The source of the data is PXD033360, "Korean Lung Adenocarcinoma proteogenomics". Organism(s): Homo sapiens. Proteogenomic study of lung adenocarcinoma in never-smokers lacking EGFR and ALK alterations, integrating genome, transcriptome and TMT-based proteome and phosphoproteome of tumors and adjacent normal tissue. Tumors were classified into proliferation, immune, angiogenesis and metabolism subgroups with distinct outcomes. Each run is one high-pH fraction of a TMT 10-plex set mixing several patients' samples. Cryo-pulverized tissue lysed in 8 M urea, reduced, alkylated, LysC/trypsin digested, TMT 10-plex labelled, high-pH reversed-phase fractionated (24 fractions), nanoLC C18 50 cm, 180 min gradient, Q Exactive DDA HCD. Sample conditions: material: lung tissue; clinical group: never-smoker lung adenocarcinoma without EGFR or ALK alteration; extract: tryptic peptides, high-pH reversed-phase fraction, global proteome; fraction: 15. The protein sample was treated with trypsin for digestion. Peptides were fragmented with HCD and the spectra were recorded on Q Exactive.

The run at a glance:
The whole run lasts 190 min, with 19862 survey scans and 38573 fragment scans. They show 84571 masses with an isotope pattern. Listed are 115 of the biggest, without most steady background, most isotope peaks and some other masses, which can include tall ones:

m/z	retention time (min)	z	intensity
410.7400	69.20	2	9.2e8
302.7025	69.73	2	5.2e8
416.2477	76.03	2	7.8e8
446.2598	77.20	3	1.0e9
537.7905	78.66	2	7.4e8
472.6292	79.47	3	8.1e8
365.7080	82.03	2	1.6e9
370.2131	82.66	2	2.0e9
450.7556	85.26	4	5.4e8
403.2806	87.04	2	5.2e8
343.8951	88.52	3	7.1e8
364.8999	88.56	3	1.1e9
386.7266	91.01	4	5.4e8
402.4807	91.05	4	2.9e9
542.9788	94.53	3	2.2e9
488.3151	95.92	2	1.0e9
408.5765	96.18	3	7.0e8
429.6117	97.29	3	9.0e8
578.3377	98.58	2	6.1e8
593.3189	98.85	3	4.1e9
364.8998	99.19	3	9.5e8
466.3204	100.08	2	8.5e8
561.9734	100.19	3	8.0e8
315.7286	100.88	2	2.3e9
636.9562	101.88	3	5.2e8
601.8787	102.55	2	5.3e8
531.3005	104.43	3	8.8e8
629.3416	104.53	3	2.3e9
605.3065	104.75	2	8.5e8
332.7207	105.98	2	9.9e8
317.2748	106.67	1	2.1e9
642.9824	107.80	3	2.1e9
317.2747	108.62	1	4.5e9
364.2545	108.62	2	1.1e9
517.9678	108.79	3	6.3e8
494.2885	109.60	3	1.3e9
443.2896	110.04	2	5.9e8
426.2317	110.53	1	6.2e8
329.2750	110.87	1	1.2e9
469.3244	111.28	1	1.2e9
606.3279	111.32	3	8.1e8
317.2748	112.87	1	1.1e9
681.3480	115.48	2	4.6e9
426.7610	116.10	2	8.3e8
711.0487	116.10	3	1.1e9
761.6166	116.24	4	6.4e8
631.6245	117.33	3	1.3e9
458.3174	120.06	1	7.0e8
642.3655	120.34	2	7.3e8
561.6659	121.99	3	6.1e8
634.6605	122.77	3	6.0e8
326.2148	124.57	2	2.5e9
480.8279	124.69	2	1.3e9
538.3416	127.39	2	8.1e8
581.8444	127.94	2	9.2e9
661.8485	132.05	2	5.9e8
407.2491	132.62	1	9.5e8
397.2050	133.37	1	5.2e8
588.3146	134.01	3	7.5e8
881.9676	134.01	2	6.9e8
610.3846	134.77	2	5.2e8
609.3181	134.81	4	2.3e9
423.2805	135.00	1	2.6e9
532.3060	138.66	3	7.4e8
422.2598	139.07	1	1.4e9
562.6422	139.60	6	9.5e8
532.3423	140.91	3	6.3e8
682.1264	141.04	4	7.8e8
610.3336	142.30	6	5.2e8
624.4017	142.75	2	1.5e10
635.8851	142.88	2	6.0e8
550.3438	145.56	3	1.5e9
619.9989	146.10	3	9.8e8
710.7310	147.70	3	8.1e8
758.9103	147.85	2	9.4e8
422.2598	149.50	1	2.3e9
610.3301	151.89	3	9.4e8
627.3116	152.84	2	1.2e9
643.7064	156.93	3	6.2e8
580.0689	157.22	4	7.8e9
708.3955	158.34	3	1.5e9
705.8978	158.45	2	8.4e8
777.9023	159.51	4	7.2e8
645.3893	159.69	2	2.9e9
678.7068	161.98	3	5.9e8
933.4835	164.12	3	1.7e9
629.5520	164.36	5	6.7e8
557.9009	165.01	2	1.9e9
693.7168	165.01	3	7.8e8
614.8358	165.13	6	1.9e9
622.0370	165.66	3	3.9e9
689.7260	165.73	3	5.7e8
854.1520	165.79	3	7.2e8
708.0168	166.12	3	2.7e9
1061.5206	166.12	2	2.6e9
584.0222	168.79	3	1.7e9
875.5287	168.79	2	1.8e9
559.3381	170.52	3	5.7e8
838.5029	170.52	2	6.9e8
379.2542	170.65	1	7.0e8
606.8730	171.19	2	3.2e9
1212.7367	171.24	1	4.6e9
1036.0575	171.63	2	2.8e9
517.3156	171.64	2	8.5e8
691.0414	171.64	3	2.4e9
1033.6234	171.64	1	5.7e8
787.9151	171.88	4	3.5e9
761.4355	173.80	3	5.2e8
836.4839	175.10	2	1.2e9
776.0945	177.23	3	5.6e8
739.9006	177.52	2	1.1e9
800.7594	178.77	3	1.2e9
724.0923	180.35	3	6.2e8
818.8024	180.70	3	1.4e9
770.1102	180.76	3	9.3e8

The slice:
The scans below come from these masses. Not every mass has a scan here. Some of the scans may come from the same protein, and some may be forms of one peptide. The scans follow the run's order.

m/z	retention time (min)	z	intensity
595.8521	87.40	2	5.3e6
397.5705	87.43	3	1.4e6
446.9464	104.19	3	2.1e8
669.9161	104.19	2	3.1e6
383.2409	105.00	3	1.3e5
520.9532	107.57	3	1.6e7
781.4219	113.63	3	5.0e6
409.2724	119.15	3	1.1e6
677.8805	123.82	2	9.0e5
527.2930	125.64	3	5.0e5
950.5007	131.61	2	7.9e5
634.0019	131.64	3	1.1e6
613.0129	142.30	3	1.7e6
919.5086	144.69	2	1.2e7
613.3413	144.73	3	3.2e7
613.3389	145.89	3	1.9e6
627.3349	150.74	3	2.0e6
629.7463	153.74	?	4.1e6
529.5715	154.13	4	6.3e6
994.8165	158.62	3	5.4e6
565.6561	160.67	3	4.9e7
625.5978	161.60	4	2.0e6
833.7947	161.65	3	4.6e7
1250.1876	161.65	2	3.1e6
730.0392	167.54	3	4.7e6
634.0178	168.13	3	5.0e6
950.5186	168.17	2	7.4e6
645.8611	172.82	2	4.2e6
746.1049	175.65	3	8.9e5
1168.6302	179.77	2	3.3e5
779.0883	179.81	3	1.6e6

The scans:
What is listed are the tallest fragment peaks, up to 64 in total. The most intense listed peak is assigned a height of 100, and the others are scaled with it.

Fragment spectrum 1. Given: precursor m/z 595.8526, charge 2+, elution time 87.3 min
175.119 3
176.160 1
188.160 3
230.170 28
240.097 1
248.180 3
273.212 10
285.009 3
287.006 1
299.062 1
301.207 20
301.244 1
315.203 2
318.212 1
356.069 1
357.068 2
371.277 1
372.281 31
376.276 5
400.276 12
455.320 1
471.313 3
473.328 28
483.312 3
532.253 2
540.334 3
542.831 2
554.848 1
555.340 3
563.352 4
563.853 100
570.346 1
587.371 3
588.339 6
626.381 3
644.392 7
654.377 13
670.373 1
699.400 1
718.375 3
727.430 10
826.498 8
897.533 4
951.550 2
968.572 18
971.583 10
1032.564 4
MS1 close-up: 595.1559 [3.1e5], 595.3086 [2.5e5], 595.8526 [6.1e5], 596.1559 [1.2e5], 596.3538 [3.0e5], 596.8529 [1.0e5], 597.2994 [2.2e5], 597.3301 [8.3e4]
Interpreted peaks: 376.28 -> y1+, 473.33 -> y2+, 587.37 -> y3+, 644.39 -> y4+, 301.21 -> b1+, 400.28 -> b2+, 718.38 -> b5+, 455.32 -> y2-H2O+, 570.35 -> y3-NH3+, 626.38 -> y4-H2O+, 727.43 -> y5-CH4SO+, 826.50 -> y6-CH4SO+, 483.31 -> b3-CH4SO+, 540.33 -> b4-CH4SO+, 654.38 -> b5-CH4SO+, 273.21 -> a1+, 372.28 -> a2+, 563.85 -> parent-CH4SO++, 230.17 -> intact tag
Likeliest peptide: [TMT6plex]-AVM[Oxidation]GNPK[TMT6plex]
Posterior probability: 99%
Not ruled out: none

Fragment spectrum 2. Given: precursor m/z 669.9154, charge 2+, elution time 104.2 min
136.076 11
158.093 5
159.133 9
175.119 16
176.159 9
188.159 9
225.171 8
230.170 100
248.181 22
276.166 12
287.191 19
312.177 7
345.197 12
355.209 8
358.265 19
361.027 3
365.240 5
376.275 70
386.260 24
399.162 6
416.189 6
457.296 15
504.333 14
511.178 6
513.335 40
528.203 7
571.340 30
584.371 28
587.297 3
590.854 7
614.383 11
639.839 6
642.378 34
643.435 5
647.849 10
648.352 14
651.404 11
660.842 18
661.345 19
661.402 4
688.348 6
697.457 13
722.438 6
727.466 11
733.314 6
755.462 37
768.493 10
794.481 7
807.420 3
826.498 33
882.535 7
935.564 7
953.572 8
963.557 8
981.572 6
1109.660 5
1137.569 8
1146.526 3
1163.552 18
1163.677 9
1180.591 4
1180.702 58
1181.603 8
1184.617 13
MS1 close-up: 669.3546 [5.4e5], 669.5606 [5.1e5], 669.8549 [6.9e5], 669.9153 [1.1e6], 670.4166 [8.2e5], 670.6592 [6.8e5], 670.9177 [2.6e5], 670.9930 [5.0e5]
Interpreted peaks: 376.28 -> y1+, 513.34 -> y2+, 584.37 -> y3+, 697.46 -> y4+, 768.49 -> y5+, 882.54 -> y6+, 953.57 -> y7+, 287.19 -> b1+, 386.26 -> b2+, 457.30 -> b3+, 571.34 -> b4+, 642.38 -> b5+, 755.46 -> b6+, 826.50 -> b7+, 963.56 -> b8+, 358.27 -> a2+, 614.38 -> a5+, 727.47 -> a6+, 935.56 -> a8+, 661.40 -> parent-NH3++, 230.17 -> intact tag
Likeliest peptide: [TMT6plex]-GVANALAHK[TMT6plex]
Posterior probability: 99%
Not ruled out: none

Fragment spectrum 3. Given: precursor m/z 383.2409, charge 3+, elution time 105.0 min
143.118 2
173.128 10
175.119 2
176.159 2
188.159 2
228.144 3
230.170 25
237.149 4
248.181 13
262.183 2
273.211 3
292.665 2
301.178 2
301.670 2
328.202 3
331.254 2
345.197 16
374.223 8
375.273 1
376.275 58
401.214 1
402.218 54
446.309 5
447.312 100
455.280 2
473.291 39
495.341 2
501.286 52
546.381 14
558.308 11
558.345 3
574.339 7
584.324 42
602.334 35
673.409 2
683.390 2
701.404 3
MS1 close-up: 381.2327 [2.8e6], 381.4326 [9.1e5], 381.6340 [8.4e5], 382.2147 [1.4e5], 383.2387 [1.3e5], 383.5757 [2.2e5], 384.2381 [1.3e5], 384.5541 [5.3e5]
Interpreted peaks: 376.28 -> y1+, 447.31 -> y2+, 546.38 -> y3+, 345.20 -> b1+, 402.22 -> b2+, 501.29 -> b3+, 602.33 -> b4+, 701.40 -> b5+, 584.32 -> b4-H2O+, 683.39 -> b5-H2O+, 374.22 -> a2+, 473.29 -> a3+, 574.34 -> a4+, 673.41 -> a5+, 230.17 -> intact tag
Likeliest peptide: [TMT6plex]-DGVTVAK[TMT6plex]
Posterior probability: 99%
Not ruled out: none

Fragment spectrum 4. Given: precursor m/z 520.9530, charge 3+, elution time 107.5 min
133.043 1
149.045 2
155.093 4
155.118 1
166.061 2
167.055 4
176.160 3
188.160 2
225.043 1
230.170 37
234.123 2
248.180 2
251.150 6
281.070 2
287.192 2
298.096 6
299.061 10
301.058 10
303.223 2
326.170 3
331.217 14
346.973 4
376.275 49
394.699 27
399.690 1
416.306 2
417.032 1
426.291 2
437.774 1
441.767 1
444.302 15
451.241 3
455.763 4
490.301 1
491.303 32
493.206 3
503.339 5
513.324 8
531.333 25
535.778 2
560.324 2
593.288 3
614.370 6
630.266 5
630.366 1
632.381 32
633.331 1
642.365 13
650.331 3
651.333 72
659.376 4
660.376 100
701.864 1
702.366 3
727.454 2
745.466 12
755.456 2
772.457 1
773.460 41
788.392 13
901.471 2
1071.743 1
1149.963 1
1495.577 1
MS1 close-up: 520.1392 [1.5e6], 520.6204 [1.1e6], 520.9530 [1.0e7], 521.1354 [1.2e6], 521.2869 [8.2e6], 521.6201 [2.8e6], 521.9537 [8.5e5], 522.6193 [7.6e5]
Interpreted peaks: 376.28 -> y1+, 491.30 -> y2+, 651.33 -> y3+, 326.17 -> y3++, 788.39 -> y4+, 394.70 -> y4++, 901.47 -> y5+, 451.24 -> y5++, 331.22 -> b1+, 444.30 -> b2+, 531.33 -> b3+, 660.38 -> b4+, 773.46 -> b5+, 455.76 -> b6++, 535.78 -> b7++, 593.29 -> b8++, 426.29 -> b2-H2O+, 513.32 -> b3-H2O+, 642.37 -> b4-H2O+, 755.46 -> b5-H2O+, 303.22 -> a1+, 416.31 -> a2+, 503.34 -> a3+, 632.38 -> a4+, 745.47 -> a5+, 251.15 -> int. LH, 298.10 -> int. HC[Carbamidomethyl], 133.04 -> C(cam) immonium, 230.17 -> intact tag
Likeliest peptide: [TMT6plex]-TLSELHC[Carbamidomethyl]DK[TMT6plex]
Posterior probability: 99%
Not ruled out: none

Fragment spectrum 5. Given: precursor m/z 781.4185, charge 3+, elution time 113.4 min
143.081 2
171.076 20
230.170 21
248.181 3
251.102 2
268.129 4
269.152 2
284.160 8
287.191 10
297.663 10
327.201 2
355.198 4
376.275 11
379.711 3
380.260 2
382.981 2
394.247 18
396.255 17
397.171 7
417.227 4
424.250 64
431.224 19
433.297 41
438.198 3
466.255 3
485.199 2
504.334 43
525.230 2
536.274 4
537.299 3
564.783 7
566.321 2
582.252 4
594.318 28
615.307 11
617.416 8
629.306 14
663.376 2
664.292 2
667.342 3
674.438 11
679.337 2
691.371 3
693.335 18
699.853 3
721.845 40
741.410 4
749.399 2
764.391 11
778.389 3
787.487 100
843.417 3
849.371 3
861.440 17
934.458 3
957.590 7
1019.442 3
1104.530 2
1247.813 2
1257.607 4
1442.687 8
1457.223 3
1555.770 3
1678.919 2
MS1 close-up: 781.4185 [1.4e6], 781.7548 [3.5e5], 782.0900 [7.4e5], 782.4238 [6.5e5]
Interpreted peaks: 376.28 -> y1+, 433.30 -> y2+, 504.33 -> y3+, 617.42 -> y4+, 674.44 -> y5+, 787.49 -> y6+, 394.25 -> y6++, 957.59 -> y8+, 741.41 -> y13++, 287.19 -> b1+, 424.25 -> b2+, 537.30 -> b3+, 269.15 -> b3++, 594.32 -> b4+, 297.66 -> b4++, 691.37 -> b5+, 861.44 -> b7+, 431.22 -> b7++, 536.27 -> b9++, 564.78 -> b10++, 1257.61 -> b11+, 629.31 -> b11++, 693.34 -> b12++, 1442.69 -> b13+, 721.85 -> b13++, 1555.77 -> b14+, 778.39 -> b14++, 396.26 -> a2+, 566.32 -> a4+, 663.38 -> a5+, 143.08 -> int. P[Oxidation]G-CO, 171.08 -> int. P[Oxidation]G, 268.13 -> int. P[Oxidation]GP, 284.16 -> int. GLP[Oxidation], 355.20 -> int. P[Oxidation]GLA, 397.17 -> int. PP[Oxidation]GE, 438.20 -> int. P[Oxidation]GPP[Oxidation]G, 485.20 -> int. P[Oxidation]GEQG, 525.23 -> int. PP[Oxidation]GEQ, 582.25 -> int. PP[Oxidation]GEQG, 230.17 -> intact tag
Likeliest peptide: [TMT6plex]-GHP[Oxidation]GPP[Oxidation]GPP[Oxidation]GEQGLP[Oxidation]GLAGK[TMT6plex]
Posterior probability: 70%
Not ruled out: none of these (prob. 30%)

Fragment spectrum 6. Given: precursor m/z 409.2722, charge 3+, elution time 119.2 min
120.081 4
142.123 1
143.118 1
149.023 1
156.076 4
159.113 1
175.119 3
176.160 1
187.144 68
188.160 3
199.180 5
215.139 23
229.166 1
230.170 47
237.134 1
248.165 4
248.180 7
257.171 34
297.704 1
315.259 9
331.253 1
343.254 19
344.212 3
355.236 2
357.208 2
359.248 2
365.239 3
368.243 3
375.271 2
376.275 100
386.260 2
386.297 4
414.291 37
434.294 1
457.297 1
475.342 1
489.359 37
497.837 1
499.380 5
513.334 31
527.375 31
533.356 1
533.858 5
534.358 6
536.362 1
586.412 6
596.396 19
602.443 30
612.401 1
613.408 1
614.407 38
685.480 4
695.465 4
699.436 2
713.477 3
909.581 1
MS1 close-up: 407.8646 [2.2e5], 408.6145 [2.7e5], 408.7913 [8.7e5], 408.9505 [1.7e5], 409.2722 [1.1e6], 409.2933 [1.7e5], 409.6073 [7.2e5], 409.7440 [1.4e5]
Interpreted peaks: 376.28 -> y1+, 513.33 -> y2+, 257.17 -> y2++, 612.40 -> y3+, 699.44 -> y4+, 343.25 -> b1+, 414.29 -> b2+, 527.38 -> b3+, 614.41 -> b4+, 713.48 -> b5+, 359.25 -> y1-NH3+, 596.40 -> b4-H2O+, 695.47 -> b5-H2O+, 315.26 -> a1+, 386.30 -> a2+, 499.38 -> a3+, 586.41 -> a4+, 685.48 -> a5+, 613.41 -> parent++, 237.13 -> int. VH, 230.17 -> intact tag
Likeliest peptide: [TMT6plex]-IALSVHK[TMT6plex]
Posterior probability: 99%
Not ruled out: none

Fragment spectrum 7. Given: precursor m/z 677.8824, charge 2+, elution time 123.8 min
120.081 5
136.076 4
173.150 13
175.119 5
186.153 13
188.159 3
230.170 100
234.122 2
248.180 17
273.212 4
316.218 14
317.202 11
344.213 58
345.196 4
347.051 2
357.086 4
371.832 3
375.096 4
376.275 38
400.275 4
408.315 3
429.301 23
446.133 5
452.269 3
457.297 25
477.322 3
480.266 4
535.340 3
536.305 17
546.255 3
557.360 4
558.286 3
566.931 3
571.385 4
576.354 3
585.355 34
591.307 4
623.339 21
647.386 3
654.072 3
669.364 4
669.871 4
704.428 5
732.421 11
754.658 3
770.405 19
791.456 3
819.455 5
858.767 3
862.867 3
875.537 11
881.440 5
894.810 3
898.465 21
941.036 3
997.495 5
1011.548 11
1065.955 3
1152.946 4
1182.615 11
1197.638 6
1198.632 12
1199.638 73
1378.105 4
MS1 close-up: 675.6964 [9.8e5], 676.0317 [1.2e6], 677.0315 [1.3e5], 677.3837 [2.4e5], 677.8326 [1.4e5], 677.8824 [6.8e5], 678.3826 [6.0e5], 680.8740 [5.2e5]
Interpreted peaks: 376.28 -> y1+, 536.31 -> y2+, 623.34 -> y3+, 770.41 -> y4+, 898.47 -> y5+, 1011.55 -> y6+, 344.21 -> b1+, 457.30 -> b2+, 585.36 -> b3+, 732.42 -> b4+, 819.46 -> b5+, 881.44 -> y5-NH3+, 316.22 -> a1+, 429.30 -> a2+, 557.36 -> a3+, 704.43 -> a4+, 791.46 -> a5+, 669.36 -> parent-NH3++, 120.08 -> F immonium, 230.17 -> intact tag, 669.87 -> parent-NH3++ isotope
Likeliest peptide: [TMT6plex]-NIQFSC[Carbamidomethyl]K[TMT6plex]
Posterior probability: 99%
Not ruled out: none

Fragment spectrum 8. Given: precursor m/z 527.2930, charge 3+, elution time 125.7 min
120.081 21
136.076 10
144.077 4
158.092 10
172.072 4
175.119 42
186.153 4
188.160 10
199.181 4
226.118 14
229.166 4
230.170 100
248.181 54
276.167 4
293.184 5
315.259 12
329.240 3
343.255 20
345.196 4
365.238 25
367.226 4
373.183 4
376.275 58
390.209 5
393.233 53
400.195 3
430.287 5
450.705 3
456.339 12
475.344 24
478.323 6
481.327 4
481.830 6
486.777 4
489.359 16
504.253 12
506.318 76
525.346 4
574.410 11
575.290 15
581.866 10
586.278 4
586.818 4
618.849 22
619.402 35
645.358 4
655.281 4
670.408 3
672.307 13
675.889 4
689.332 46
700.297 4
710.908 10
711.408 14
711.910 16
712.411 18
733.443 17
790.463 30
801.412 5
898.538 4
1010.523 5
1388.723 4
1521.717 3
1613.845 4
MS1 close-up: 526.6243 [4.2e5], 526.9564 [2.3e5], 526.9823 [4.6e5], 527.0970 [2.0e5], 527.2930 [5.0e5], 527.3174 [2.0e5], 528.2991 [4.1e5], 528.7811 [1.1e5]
Interpreted peaks: 175.12 -> y1+, 276.17 -> y2+, 390.21 -> y3+, 504.25 -> y4+, 575.29 -> y5+, 689.33 -> y6+, 393.23 -> b1+, 506.32 -> b2+, 619.40 -> b3+, 733.44 -> b4+, 790.46 -> b5+, 158.09 -> y1-NH3+, 373.18 -> y3-NH3+, 672.31 -> y6-NH3+, 365.24 -> a1+, 478.32 -> a2+, 144.08 -> int. NG-CO, 172.07 -> int. NG, 136.08 -> Y immonium, 230.17 -> intact tag
Likeliest peptide: [TMT6plex]-YLINGVNANNTR with an M+2 precursor
Posterior probability: 99%
Not ruled out: none

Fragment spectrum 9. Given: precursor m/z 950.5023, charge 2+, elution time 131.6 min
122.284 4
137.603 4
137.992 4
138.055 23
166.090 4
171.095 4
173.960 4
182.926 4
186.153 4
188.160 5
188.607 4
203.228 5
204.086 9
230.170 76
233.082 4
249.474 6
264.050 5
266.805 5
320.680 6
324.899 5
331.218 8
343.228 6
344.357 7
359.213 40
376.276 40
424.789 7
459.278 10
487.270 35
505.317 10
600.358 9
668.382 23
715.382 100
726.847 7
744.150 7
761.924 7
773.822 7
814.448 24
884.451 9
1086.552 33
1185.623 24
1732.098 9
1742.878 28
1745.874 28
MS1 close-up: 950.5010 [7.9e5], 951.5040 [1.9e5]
Interpreted peaks: 376.28 -> y1+, 505.32 -> y2+, 668.38 -> y3+, 884.45 -> y5+, 1086.55 -> y7+, 1185.62 -> y8+, 359.21 -> b1+, 487.27 -> b2+, 600.36 -> b3+, 715.38 -> b4+, 814.45 -> b5+, 331.22 -> a1+, 459.28 -> a2+, 230.17 -> intact tag
Likeliest peptide: [TMT6plex]-EQLDVTTSEYEK[TMT6plex]
Posterior probability: 99%
Not ruled out: none

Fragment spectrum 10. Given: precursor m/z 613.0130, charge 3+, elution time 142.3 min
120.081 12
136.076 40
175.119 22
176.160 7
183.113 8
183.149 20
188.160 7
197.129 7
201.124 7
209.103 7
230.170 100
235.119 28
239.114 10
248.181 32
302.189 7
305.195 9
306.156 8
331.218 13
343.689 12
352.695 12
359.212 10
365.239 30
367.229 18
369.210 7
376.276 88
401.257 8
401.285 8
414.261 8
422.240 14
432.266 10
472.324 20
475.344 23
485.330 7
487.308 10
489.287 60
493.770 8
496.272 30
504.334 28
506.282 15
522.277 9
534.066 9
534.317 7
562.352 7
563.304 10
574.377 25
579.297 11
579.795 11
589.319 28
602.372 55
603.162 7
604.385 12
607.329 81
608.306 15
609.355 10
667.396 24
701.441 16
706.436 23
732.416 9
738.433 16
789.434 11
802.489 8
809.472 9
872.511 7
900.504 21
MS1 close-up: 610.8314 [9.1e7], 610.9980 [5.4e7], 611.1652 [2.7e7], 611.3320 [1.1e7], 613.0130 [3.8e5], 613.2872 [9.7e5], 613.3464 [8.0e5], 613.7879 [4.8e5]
Interpreted peaks: 376.28 -> y1+, 504.33 -> y2+, 667.40 -> y3+, 738.43 -> y4+, 809.47 -> y5+, 359.21 -> b1+, 506.28 -> b2+, 607.33 -> b3+, 900.50 -> b6+, 487.31 -> y2-NH3+, 589.32 -> b3-H2O+, 331.22 -> a1+, 872.51 -> a6+, 422.24 -> int. PPVQ, 120.08 -> F immonium, 136.08 -> Y immonium, 230.17 -> intact tag
Likeliest peptide: [TMT6plex]-EFTPPVQAAYQK[TMT6plex]
Posterior probability: 99%
Not ruled out: none

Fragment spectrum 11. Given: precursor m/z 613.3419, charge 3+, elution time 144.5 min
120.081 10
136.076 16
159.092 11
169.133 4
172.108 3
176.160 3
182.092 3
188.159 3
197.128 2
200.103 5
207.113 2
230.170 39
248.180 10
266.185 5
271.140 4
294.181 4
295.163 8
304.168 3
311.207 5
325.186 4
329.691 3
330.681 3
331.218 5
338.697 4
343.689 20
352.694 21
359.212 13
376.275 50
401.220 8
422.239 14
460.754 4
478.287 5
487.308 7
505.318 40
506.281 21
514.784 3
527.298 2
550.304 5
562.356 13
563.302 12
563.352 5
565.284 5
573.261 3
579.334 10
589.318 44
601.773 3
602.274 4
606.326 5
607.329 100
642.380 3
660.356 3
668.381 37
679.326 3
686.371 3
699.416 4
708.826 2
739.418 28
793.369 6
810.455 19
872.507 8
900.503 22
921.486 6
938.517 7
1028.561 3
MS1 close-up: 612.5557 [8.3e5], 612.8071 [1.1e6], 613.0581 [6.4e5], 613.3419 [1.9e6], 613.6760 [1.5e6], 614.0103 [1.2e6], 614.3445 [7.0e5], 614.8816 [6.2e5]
Relative to scan 10, the neutral mass is about 0.99 Da heavier. Recurring here: scan 10's b1+, b2+, b3+, b6+ and y1+. Shifted by that mass: scan 10's y2+ to 505.32, y3+ to 668.38, y4+ to 739.42, y5+ to 810.46.
Interpreted peaks: 376.28 -> y1+, 505.32 -> y2+, 668.38 -> y3+, 739.42 -> y4+, 810.46 -> y5+, 938.52 -> y6+, 359.21 -> b1+, 506.28 -> b2+, 607.33 -> b3+, 900.50 -> b6+, 1028.56 -> b7+, 487.31 -> y2-H2O+, 921.49 -> y6-NH3+, 589.32 -> b3-H2O+, 686.37 -> b4-H2O+, 331.22 -> a1+, 478.29 -> a2+, 579.33 -> a3+, 872.51 -> a6+, 169.13 -> int. PV-CO, 172.11 -> int. QA-CO, 197.13 -> int. PV, 200.10 -> int. QA, 271.14 -> int. QAA, 294.18 -> int. PPV, 325.19 -> int. PVQ, 422.24 -> int. PPVQ, 120.08 -> F immonium, 136.08 -> Y immonium, 230.17 -> intact tag
Likeliest peptide: [TMT6plex]-EFTPPVQAAYQ[Deamidated]K[TMT6plex]
Posterior probability: 99%
Not ruled out: none

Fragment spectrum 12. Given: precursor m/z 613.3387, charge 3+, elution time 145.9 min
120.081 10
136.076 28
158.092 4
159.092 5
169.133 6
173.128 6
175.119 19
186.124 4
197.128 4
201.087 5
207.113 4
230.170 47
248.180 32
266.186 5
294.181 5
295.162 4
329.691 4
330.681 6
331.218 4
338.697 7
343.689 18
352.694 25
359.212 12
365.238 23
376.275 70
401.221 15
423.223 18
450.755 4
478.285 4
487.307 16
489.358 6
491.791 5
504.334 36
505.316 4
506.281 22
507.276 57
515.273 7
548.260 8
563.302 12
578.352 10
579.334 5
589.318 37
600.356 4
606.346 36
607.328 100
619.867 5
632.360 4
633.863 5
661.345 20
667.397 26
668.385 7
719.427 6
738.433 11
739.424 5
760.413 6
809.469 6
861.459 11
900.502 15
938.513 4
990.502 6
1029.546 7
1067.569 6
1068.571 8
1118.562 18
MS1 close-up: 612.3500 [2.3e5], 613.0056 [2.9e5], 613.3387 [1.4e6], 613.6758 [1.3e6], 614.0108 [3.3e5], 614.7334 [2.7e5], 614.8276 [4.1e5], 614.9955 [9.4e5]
Same precursor as scan 11. A modification may sit on another residue here, which would move the fragments between the two sites. Shared peaks include scan 11's b1+, b2+, b3+, b6+, y1+ and y6+.
Interpreted peaks: 376.28 -> y1+, 504.33 -> y2+, 667.40 -> y3+, 738.43 -> y4+, 809.47 -> y5+, 938.51 -> y6+, 359.21 -> b1+, 506.28 -> b2+, 607.33 -> b3+, 900.50 -> b6+, 1029.55 -> b7+, 487.31 -> y2-NH3+, 589.32 -> b3-H2O+, 331.22 -> a1+, 478.29 -> a2+, 579.33 -> a3+, 169.13 -> int. PV-CO, 197.13 -> int. PV, 201.09 -> int. Q[Deamidated]A, 294.18 -> int. PPV, 423.22 -> int. PPVQ[Deamidated], 120.08 -> F immonium, 136.08 -> Y immonium, 230.17 -> intact tag
Likeliest peptide: [TMT6plex]-EFTPPVQ[Deamidated]AAYQK[TMT6plex]
Posterior probability: 99%
Not ruled out: none

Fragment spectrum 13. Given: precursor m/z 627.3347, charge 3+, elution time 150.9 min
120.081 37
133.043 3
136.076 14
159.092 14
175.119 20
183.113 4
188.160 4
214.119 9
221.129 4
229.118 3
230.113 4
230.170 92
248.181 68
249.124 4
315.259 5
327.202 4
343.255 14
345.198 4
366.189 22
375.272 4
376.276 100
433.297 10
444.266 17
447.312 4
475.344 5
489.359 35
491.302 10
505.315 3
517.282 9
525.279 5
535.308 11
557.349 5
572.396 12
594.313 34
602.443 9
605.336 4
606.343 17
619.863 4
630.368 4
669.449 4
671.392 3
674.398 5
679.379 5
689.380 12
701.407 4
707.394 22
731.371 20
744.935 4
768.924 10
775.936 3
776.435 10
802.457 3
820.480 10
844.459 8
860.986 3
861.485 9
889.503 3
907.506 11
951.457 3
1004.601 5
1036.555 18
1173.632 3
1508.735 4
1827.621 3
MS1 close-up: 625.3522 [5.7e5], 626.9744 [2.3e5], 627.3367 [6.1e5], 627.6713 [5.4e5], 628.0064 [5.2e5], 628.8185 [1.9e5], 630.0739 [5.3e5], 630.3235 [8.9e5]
Interpreted peaks: 376.28 -> y1+, 491.30 -> y2+, 594.31 -> y3+, 731.37 -> y4+, 366.19 -> y4++, 844.46 -> y5+, 535.31 -> b3+, 606.34 -> b4+, 707.39 -> b5+, 820.48 -> b6+, 907.51 -> b7+, 1036.56 -> b8+, 689.38 -> b5-H2O+, 802.46 -> b6-H2O+, 889.50 -> b7-H2O+, 221.13 -> int. TF-CO, 249.12 -> int. TF, 120.08 -> F immonium, 230.17 -> intact tag
Likeliest peptide: [TMT6plex]-GTFATLSELHCDK[TMT6plex]
Posterior probability: 99%
Not ruled out: none

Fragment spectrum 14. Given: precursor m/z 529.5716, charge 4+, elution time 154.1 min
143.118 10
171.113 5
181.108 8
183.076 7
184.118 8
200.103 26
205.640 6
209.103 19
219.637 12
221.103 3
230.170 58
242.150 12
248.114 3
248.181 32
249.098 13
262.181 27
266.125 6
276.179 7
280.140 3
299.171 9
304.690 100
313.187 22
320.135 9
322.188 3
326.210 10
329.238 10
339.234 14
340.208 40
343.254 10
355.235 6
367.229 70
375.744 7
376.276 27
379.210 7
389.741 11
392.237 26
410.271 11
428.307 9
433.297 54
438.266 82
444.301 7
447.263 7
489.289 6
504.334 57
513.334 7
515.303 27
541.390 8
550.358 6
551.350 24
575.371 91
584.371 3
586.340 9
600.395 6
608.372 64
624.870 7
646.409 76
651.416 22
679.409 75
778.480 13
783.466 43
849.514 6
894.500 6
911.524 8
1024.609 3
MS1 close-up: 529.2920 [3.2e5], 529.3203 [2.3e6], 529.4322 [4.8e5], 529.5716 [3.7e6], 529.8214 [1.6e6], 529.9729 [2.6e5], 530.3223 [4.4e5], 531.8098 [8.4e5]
Interpreted peaks: 376.28 -> y1+, 433.30 -> y2+, 504.33 -> y3+, 575.37 -> y4+, 646.41 -> y5+, 783.47 -> y6+, 392.24 -> y6++, 911.52 -> y7+, 1024.61 -> y8+, 367.23 -> b1+, 184.12 -> b1++, 438.27 -> b2+, 219.64 -> b2++, 551.35 -> b3+, 276.18 -> b3++, 608.37 -> b4+, 304.69 -> b4++, 679.41 -> b5+, 340.21 -> b5++, 778.48 -> b6+, 389.74 -> b6++, 849.51 -> b7+, 489.29 -> b8++, 894.50 -> y7-NH3+, 624.87 -> y10-NH3++, 339.23 -> a1+, 410.27 -> a2+, 651.42 -> a5+, 143.12 -> int. LG-CO, 171.11 -> int. LG, 181.11 -> int. HA-CO, 200.10 -> int. AQ, 209.10 -> int. HA, 242.15 -> int. QL, 266.13 -> int. QH, 280.14 -> int. HAA, 299.17 -> int. VAQ, 313.19 -> int. AQL, 355.24 -> int. QLL, 379.21 -> int. LQH, 230.17 -> intact tag
Likeliest peptide: [TMT6plex]-HALGAVAQLLQHAAAGK[TMT6plex] with an M+1 precursor
Posterior probability: 99%
Not ruled out: none

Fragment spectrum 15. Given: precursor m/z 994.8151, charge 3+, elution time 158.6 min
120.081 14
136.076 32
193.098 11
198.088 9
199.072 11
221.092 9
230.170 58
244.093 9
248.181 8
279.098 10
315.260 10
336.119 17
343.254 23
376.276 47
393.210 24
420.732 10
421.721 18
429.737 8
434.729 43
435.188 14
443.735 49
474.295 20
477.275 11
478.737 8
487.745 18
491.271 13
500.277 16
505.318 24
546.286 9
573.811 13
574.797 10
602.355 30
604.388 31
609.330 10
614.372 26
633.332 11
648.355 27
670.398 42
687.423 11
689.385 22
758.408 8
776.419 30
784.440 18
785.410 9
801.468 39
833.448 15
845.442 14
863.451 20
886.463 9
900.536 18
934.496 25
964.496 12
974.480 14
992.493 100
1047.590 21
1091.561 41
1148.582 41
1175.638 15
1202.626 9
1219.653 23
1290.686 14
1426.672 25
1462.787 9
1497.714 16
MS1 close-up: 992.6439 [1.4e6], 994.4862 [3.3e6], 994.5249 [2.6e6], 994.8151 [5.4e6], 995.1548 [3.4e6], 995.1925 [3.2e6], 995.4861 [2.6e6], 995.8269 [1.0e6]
Interpreted peaks: 376.28 -> y1+, 505.32 -> y2+, 604.39 -> y3+, 343.25 -> b1+, 474.30 -> b2+, 602.36 -> b3+, 689.39 -> b4+, 776.42 -> b5+, 863.45 -> b6+, 992.49 -> b7+, 1091.56 -> b8+, 1148.58 -> b9+, 1426.67 -> b11+, 1497.71 -> b12+, 687.42 -> y4-CH4SO+, 801.47 -> y5-CH4SO+, 900.54 -> y6-CH4SO+, 1219.65 -> y9-CH4SO+, 1290.69 -> y10-CH4SO+, 758.41 -> b5-H2O+, 845.44 -> b6-H2O+, 974.48 -> b7-H2O+, 315.26 -> a1+, 964.50 -> a7+, 193.10 -> int. GY-CO, 221.09 -> int. GY, 244.09 -> int. AGD, 279.10 -> int. YD, 336.12 -> int. GYD, 435.19 -> int. VGYD, 120.08 -> F immonium, 136.08 -> Y immonium, 230.17 -> intact tag
Likeliest peptide: [TMT6plex]-IMQSSSEVGYDAMAGDFVNM[Oxidation]VEK[TMT6plex]
Posterior probability: 70%
Not ruled out: [TMT6plex]-IMQSSSEVGYDAM[Oxidation]AGDFVNMVEK[TMT6plex] (prob. 25%)
The doubt is over which residue is modified.

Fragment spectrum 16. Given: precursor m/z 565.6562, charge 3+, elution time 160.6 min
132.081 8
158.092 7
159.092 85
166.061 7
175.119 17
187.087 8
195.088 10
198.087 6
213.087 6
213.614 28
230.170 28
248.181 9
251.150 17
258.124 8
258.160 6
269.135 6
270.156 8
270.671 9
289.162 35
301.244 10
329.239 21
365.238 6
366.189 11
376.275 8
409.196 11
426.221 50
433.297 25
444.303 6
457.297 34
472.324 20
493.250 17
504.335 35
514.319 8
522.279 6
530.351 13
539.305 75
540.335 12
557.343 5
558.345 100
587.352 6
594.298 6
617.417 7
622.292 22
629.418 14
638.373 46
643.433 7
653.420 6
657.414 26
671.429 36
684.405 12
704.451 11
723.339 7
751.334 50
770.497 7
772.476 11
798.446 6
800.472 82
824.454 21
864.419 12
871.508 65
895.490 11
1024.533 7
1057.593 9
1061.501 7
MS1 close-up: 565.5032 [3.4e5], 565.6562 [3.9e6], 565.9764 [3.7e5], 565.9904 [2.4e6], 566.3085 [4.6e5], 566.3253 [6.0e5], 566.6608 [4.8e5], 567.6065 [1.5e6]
Interpreted peaks: 175.12 -> y1+, 289.16 -> y3+, 426.22 -> y4+, 213.61 -> y4++, 539.31 -> y5+, 270.16 -> y5++, 638.37 -> y6+, 824.45 -> y7+, 895.49 -> y8+, 1024.53 -> y9+, 329.24 -> b1+, 457.30 -> b2+, 558.35 -> b3+, 671.43 -> b4+, 800.47 -> b5+, 871.51 -> b6+, 1057.59 -> b7+, 158.09 -> y1-NH3+, 409.20 -> y4-NH3+, 522.28 -> y5-NH3+, 540.34 -> b3-H2O+, 653.42 -> b4-H2O+, 301.24 -> a1+, 530.35 -> a3+, 643.43 -> a4+, 772.48 -> a5+, 195.09 -> int. HG, 251.15 -> int. IH, 258.12 -> int. AW, 159.09 -> W immonium, 230.17 -> intact tag
Likeliest peptide: [TMT6plex]-VQTLEAWVIHGGR
Posterior probability: 99%
Not ruled out: none

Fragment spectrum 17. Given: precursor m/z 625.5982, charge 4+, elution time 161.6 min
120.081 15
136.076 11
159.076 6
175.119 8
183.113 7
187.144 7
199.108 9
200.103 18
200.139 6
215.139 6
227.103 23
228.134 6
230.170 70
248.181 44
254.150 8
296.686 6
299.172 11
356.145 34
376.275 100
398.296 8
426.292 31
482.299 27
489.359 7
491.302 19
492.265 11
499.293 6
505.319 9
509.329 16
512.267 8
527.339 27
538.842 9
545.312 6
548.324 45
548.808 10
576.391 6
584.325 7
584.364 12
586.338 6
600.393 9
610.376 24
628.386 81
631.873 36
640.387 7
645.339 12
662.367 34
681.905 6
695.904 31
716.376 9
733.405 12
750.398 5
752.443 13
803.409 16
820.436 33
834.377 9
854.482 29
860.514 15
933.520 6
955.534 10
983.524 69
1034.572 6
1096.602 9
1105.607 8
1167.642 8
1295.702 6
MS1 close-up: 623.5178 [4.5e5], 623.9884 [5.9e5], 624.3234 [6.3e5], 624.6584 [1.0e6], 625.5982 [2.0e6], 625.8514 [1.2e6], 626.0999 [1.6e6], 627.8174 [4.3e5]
Interpreted peaks: 376.28 -> y1+, 491.30 -> y2+, 548.32 -> y3+, 662.37 -> y4+, 733.41 -> y5+, 820.44 -> y6+, 933.52 -> y7+, 1034.57 -> y8+, 1105.61 -> y9+, 426.29 -> b2+, 527.34 -> b3+, 628.39 -> b4+, 854.48 -> b6+, 983.52 -> b7+, 1096.60 -> b8+, 1167.64 -> b9+, 1295.70 -> b10+, 645.34 -> y4-NH3+, 716.38 -> y5-NH3+, 803.41 -> y6-NH3+, 509.33 -> b3-H2O+, 610.38 -> b4-H2O+, 398.30 -> a2+, 600.39 -> a4+, 955.53 -> a7+, 159.08 -> int. SA, 187.14 -> int. TI-CO, 199.11 -> int. TP, 200.10 -> int. AQ, 200.14 -> int. QV-CO, 215.14 -> int. TI, 227.10 -> int. PE, 228.13 -> int. QV, 299.17 -> int. AQV, 356.15 -> int. PEE, 230.17 -> intact tag
Likeliest peptide: [TMT6plex]-PVTTPEEIAQVATISANGDK[TMT6plex]
Posterior probability: 99%
Not ruled out: none

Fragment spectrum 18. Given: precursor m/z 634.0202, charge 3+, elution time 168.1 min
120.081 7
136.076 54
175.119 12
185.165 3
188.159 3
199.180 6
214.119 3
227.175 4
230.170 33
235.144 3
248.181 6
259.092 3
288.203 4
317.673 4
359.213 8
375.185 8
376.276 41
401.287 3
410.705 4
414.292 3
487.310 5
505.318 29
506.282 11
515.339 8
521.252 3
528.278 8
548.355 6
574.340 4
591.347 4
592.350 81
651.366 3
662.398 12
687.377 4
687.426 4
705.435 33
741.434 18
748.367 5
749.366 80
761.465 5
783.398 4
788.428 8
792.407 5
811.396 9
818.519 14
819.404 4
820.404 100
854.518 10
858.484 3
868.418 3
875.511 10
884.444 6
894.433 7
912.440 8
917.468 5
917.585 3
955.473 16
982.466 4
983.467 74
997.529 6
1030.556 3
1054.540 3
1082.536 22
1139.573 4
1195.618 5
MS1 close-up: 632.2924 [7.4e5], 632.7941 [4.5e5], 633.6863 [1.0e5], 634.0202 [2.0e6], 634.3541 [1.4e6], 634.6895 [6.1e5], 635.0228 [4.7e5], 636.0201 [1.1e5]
Interpreted peaks: 376.28 -> y1+, 505.32 -> y2+, 592.35 -> y3+, 705.44 -> y4+, 818.52 -> y5+, 917.59 -> y6+, 359.21 -> b1+, 506.28 -> b2+, 749.37 -> b4+, 820.40 -> b5+, 983.47 -> b6+, 1082.54 -> b7+, 1195.62 -> b8+, 487.31 -> y2-H2O+, 574.34 -> y3-H2O+, 687.43 -> y4-H2O+, 792.41 -> a5+, 955.47 -> a6+, 1054.54 -> a7+, 199.18 -> int. LL-CO, 227.18 -> int. LL, 120.08 -> F immonium, 136.08 -> Y immonium, 230.17 -> intact tag
Likeliest peptide: [TMT6plex]-EFQDAYVLLSEK[TMT6plex]
Posterior probability: 99%
Not ruled out: none

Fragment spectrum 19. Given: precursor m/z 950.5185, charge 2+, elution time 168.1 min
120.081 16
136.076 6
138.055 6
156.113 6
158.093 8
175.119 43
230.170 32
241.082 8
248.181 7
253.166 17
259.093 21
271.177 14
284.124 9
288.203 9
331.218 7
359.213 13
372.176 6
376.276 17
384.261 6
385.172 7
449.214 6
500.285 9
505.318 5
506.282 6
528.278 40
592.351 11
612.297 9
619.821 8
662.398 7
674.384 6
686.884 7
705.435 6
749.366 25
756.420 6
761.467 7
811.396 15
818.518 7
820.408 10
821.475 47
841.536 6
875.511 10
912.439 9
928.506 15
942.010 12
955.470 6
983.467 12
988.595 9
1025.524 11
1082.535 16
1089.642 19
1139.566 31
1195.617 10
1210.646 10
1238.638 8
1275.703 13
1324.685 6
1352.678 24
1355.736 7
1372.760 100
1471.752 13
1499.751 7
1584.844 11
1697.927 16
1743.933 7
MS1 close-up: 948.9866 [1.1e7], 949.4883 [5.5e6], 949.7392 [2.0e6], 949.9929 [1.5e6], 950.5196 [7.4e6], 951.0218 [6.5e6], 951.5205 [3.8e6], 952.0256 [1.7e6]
The same neutral mass as scan 18, in a different charge state and at about the same time. The peaks in common include scan 18's b6+, b7+, b8+, y1+, y2+, y3+, y4+ and y5+.
Interpreted peaks: 376.28 -> y1+, 505.32 -> y2+, 592.35 -> y3+, 705.44 -> y4+, 818.52 -> y5+, 359.21 -> b1+, 506.28 -> b2+, 749.37 -> b4+, 820.41 -> b5+, 983.47 -> b6+, 1082.54 -> b7+, 1195.62 -> b8+, 331.22 -> a1+, 955.47 -> a6+, 942.01 -> parent-NH3++, 120.08 -> F immonium, 136.08 -> Y immonium, 230.17 -> intact tag
Likeliest peptide: [TMT6plex]-EFQDAYVLLSEK[TMT6plex]
Posterior probability: 90%
Not ruled out: none

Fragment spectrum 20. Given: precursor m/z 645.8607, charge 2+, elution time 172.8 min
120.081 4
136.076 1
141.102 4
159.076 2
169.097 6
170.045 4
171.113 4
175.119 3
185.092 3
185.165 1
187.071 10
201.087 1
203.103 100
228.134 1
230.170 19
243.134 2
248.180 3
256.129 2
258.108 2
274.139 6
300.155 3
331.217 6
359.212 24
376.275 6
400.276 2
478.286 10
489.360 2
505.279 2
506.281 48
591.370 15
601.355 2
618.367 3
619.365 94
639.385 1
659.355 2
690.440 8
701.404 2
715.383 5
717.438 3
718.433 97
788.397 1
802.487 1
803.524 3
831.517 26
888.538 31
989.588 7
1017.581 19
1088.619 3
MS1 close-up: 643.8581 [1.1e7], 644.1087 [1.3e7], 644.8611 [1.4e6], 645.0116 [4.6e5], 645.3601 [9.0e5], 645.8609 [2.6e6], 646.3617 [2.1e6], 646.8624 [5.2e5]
Interpreted peaks: 203.10 -> y2+, 274.14 -> y3+, 359.21 -> b1+, 506.28 -> b2+, 619.37 -> b3+, 718.43 -> b4+, 831.52 -> b5+, 888.54 -> b6+, 1017.58 -> b7+, 1088.62 -> b8+, 185.09 -> y2-H2O+, 256.13 -> y3-H2O+, 601.36 -> b3-H2O+, 331.22 -> a1+, 478.29 -> a2+, 591.37 -> a3+, 690.44 -> a4+, 803.52 -> a5+, 989.59 -> a7+, 141.10 -> int. AP-CO, 159.08 -> int. GE-CO, 169.10 -> int. AP, 171.11 -> int. LG, 187.07 -> int. GE, 201.09 -> int. EA, 258.11 -> int. GEA, 300.16 -> int. LGE, 120.08 -> F immonium, 230.17 -> intact tag
Likeliest peptide: [TMT6plex]-EFLVLGEAPS
Posterior probability: 99%
Not ruled out: none

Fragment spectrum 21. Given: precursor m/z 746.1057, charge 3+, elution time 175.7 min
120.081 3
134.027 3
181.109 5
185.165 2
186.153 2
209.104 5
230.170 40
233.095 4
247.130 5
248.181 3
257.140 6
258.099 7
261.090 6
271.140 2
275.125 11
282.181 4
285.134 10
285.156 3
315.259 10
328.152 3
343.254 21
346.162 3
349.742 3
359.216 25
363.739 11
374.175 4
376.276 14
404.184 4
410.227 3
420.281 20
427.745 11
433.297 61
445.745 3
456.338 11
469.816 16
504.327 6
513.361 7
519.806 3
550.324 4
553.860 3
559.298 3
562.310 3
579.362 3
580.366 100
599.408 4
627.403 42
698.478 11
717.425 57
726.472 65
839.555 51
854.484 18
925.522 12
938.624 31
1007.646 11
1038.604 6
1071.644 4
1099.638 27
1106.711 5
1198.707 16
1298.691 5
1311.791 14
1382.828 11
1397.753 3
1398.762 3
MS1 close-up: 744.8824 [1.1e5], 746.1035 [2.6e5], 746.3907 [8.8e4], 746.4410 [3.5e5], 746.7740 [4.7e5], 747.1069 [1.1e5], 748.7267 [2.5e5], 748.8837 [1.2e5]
Interpreted peaks: no ion series assigned
Likeliest peptide: unknown

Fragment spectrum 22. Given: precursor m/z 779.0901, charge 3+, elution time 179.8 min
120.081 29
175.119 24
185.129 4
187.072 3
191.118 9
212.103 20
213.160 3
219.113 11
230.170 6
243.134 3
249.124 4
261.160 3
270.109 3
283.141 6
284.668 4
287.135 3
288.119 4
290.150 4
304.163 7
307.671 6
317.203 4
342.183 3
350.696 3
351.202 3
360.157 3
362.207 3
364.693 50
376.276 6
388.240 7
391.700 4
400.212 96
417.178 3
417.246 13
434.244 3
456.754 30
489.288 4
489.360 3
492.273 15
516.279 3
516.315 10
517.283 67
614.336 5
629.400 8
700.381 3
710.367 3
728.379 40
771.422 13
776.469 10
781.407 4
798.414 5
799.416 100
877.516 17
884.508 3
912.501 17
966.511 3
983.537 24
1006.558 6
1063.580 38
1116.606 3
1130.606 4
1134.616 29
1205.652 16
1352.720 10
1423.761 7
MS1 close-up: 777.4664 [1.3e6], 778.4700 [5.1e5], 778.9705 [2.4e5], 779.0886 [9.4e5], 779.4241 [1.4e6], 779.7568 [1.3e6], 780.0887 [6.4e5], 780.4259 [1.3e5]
Interpreted peaks: 175.12 -> y1+, 304.16 -> y2+, 417.25 -> y3+, 516.32 -> y4+, 629.40 -> y5+, 776.47 -> y6+, 877.52 -> y7+, 1006.56 -> y8+, 1063.58 -> y9+, 1134.62 -> y10+, 1205.65 -> y11+, 1352.72 -> y12+, 1423.76 -> y13+, 317.20 -> b1+, 388.24 -> b2+, 517.28 -> b3+, 614.34 -> b4+, 728.38 -> b5+, 799.42 -> b6+, 912.50 -> b7+, 983.54 -> b8+, 1130.61 -> b9+, 287.14 -> y2-NH3+, 1116.61 -> y10-H2O+, 710.37 -> b5-H2O+, 781.41 -> b6-H2O+, 966.51 -> b8-NH3+, 489.29 -> a3+, 700.38 -> a5+, 771.42 -> a6+, 884.51 -> a7+, 185.13 -> int. AL, 187.07 -> int. GE, 191.12 -> int. AF-CO, 212.10 -> int. PN, 213.16 -> int. LV, 219.11 -> int. AF, 243.13 -> int. LE, 249.12 -> int. TF, 261.16 -> int. FL, 270.11 -> int. GET-H2O, 283.14 -> int. PNA, 288.12 -> int. GET, 290.15 -> int. AFA, 362.21 -> int. TFL, 120.08 -> F immonium, 230.17 -> intact tag
Likeliest peptide: [TMT6plex]-SAEPNALAFAAGETFLVLER
Posterior probability: 99%
Not ruled out: none

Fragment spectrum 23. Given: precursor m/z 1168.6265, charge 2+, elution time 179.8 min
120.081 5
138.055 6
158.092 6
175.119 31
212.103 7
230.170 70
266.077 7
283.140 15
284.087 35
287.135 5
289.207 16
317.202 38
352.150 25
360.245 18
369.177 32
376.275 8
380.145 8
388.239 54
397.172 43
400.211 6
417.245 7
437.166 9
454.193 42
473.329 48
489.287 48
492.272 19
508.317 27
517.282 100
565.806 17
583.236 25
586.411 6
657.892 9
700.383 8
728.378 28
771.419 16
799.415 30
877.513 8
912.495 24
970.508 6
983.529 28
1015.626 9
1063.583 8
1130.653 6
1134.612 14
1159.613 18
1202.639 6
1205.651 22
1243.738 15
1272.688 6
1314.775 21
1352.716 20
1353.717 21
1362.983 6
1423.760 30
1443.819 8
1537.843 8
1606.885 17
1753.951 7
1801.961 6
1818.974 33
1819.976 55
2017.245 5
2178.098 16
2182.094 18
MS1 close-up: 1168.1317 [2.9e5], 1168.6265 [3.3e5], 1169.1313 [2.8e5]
Interpreted peaks: 175.12 -> y1+, 417.25 -> y3+, 877.51 -> y7+, 1063.58 -> y9+, 1134.61 -> y10+, 1205.65 -> y11+, 1352.72 -> y12+, 1423.76 -> y13+, 1818.97 -> y17+, 317.20 -> b1+, 388.24 -> b2+, 517.28 -> b3+, 728.38 -> b5+, 799.42 -> b6+, 912.50 -> b7+, 983.53 -> b8+, 1272.69 -> b11+, 158.09 -> y1-NH3+, 287.14 -> y2-NH3+, 289.21 -> a1+, 360.25 -> a2+, 489.29 -> a3+, 700.38 -> a5+, 771.42 -> a6+, 1159.61 -> parent-NH3++, 212.10 -> int. PN, 283.14 -> int. PNA, 120.08 -> F immonium, 230.17 -> intact tag, 1353.72 -> y12+ isotope, 1819.98 -> y17+ isotope
Likeliest peptide: [TMT6plex]-SAEPNALAFAAGETFLVLER with an M+1 precursor
Posterior probability: 99%
Not ruled out: none

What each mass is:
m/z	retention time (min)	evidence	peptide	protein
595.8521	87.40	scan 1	[TMT6plex]-AVM[Oxidation]GNPK[TMT6plex]	HBB (or a close relative)
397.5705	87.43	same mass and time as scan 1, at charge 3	[TMT6plex]-AVM[Oxidation]GNPK[TMT6plex]	HBB (or a close relative)
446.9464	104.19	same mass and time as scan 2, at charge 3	[TMT6plex]-GVANALAHK[TMT6plex]	HBB (or a close relative)
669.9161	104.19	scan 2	[TMT6plex]-GVANALAHK[TMT6plex]	HBB (or a close relative)
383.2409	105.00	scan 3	[TMT6plex]-DGVTVAK[TMT6plex]	HSPD1
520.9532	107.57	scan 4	[TMT6plex]-TLSELHC[Carbamidomethyl]DK[TMT6plex]	HBB (or a close relative)
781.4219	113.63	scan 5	[TMT6plex]-GHP[Oxidation]GPP[Oxidation]GPP[Oxidation]GEQGLP[Oxidation]GLAGK[TMT6plex] (uncertain)	COL5A1, if the peptide is right
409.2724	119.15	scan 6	[TMT6plex]-IALSVHK[TMT6plex]	COL5A1
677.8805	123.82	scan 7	[TMT6plex]-NIQFSC[Carbamidomethyl]K[TMT6plex]	CD38
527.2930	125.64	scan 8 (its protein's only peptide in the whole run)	[TMT6plex]-YLINGVNANNTR with an M+2 precursor	SMC2 (rests on one peptide)
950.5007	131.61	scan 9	[TMT6plex]-EQLDVTTSEYEK[TMT6plex]	HSPD1
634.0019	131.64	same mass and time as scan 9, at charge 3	[TMT6plex]-EQLDVTTSEYEK[TMT6plex]	HSPD1
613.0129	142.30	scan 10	[TMT6plex]-EFTPPVQAAYQK[TMT6plex]	HBB (or a close relative)
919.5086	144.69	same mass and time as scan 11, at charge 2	[TMT6plex]-EFTPPVQAAYQ[Deamidated]K[TMT6plex]	HBB (or a close relative)
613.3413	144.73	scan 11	[TMT6plex]-EFTPPVQAAYQ[Deamidated]K[TMT6plex]	HBB (or a close relative)
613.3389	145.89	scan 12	[TMT6plex]-EFTPPVQ[Deamidated]AAYQK[TMT6plex]	HBB (or a close relative)
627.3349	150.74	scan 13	[TMT6plex]-GTFATLSELHCDK[TMT6plex]	HBB (or a close relative)
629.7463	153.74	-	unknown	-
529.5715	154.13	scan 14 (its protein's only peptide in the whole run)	[TMT6plex]-HALGAVAQLLQHAAAGK[TMT6plex] with an M+1 precursor	IQGAP3 (rests on one peptide)
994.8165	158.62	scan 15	[TMT6plex]-IMQSSSEVGYDAMAGDFVNM[Oxidation]VEK[TMT6plex] (site uncertain)	HSPD1
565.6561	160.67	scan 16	[TMT6plex]-VQTLEAWVIHGGR	CD38
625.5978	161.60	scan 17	[TMT6plex]-PVTTPEEIAQVATISANGDK[TMT6plex]	HSPD1
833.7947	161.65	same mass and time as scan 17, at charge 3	[TMT6plex]-PVTTPEEIAQVATISANGDK[TMT6plex]	HSPD1
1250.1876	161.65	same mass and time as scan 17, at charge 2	[TMT6plex]-PVTTPEEIAQVATISANGDK[TMT6plex]	HSPD1
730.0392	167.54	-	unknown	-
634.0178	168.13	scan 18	[TMT6plex]-EFQDAYVLLSEK[TMT6plex]	HSPD1
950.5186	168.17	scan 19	[TMT6plex]-EFQDAYVLLSEK[TMT6plex]	HSPD1
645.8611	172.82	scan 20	[TMT6plex]-EFLVLGEAPS	NCKIPSD
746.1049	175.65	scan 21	unknown	-
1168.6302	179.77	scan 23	[TMT6plex]-SAEPNALAFAAGETFLVLER with an M+1 precursor	NCKIPSD
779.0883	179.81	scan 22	[TMT6plex]-SAEPNALAFAAGETFLVLER	NCKIPSD

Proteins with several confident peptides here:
- Scans 1, 2, 4, 10, 11, 12 and 13: 5 peptides of Hemoglobin subunit beta (HBB, P68871). These scans cover residues 54-60, 84-96, 122-133 and 137-145 of its 147 residues. 2 of the peptides could also come from a close relative.
- Scans 3, 9, 15, 17, 18 and 19: 5 peptides of 60 kDa heat shock protein, mitochondrial (HSPD1, P10809). These scans cover residues 76-82, 161-180, 238-249, 376-387 and 494-516 of its 573 residues.
- Scans 7 and 16: 2 peptides of ADP-ribosyl cyclase/cyclic ADP-ribose hydrolase 1 (CD38, P28907). These scans cover residues 235-247 and 270-276 of its 300 residues.
- Scans 20, 22 and 23: 2 peptides of NCK-interacting protein with SH3 domain (NCKIPSD, Q9NZQ3). These scans cover residues 10-29 and 713-722 of its 722 residues.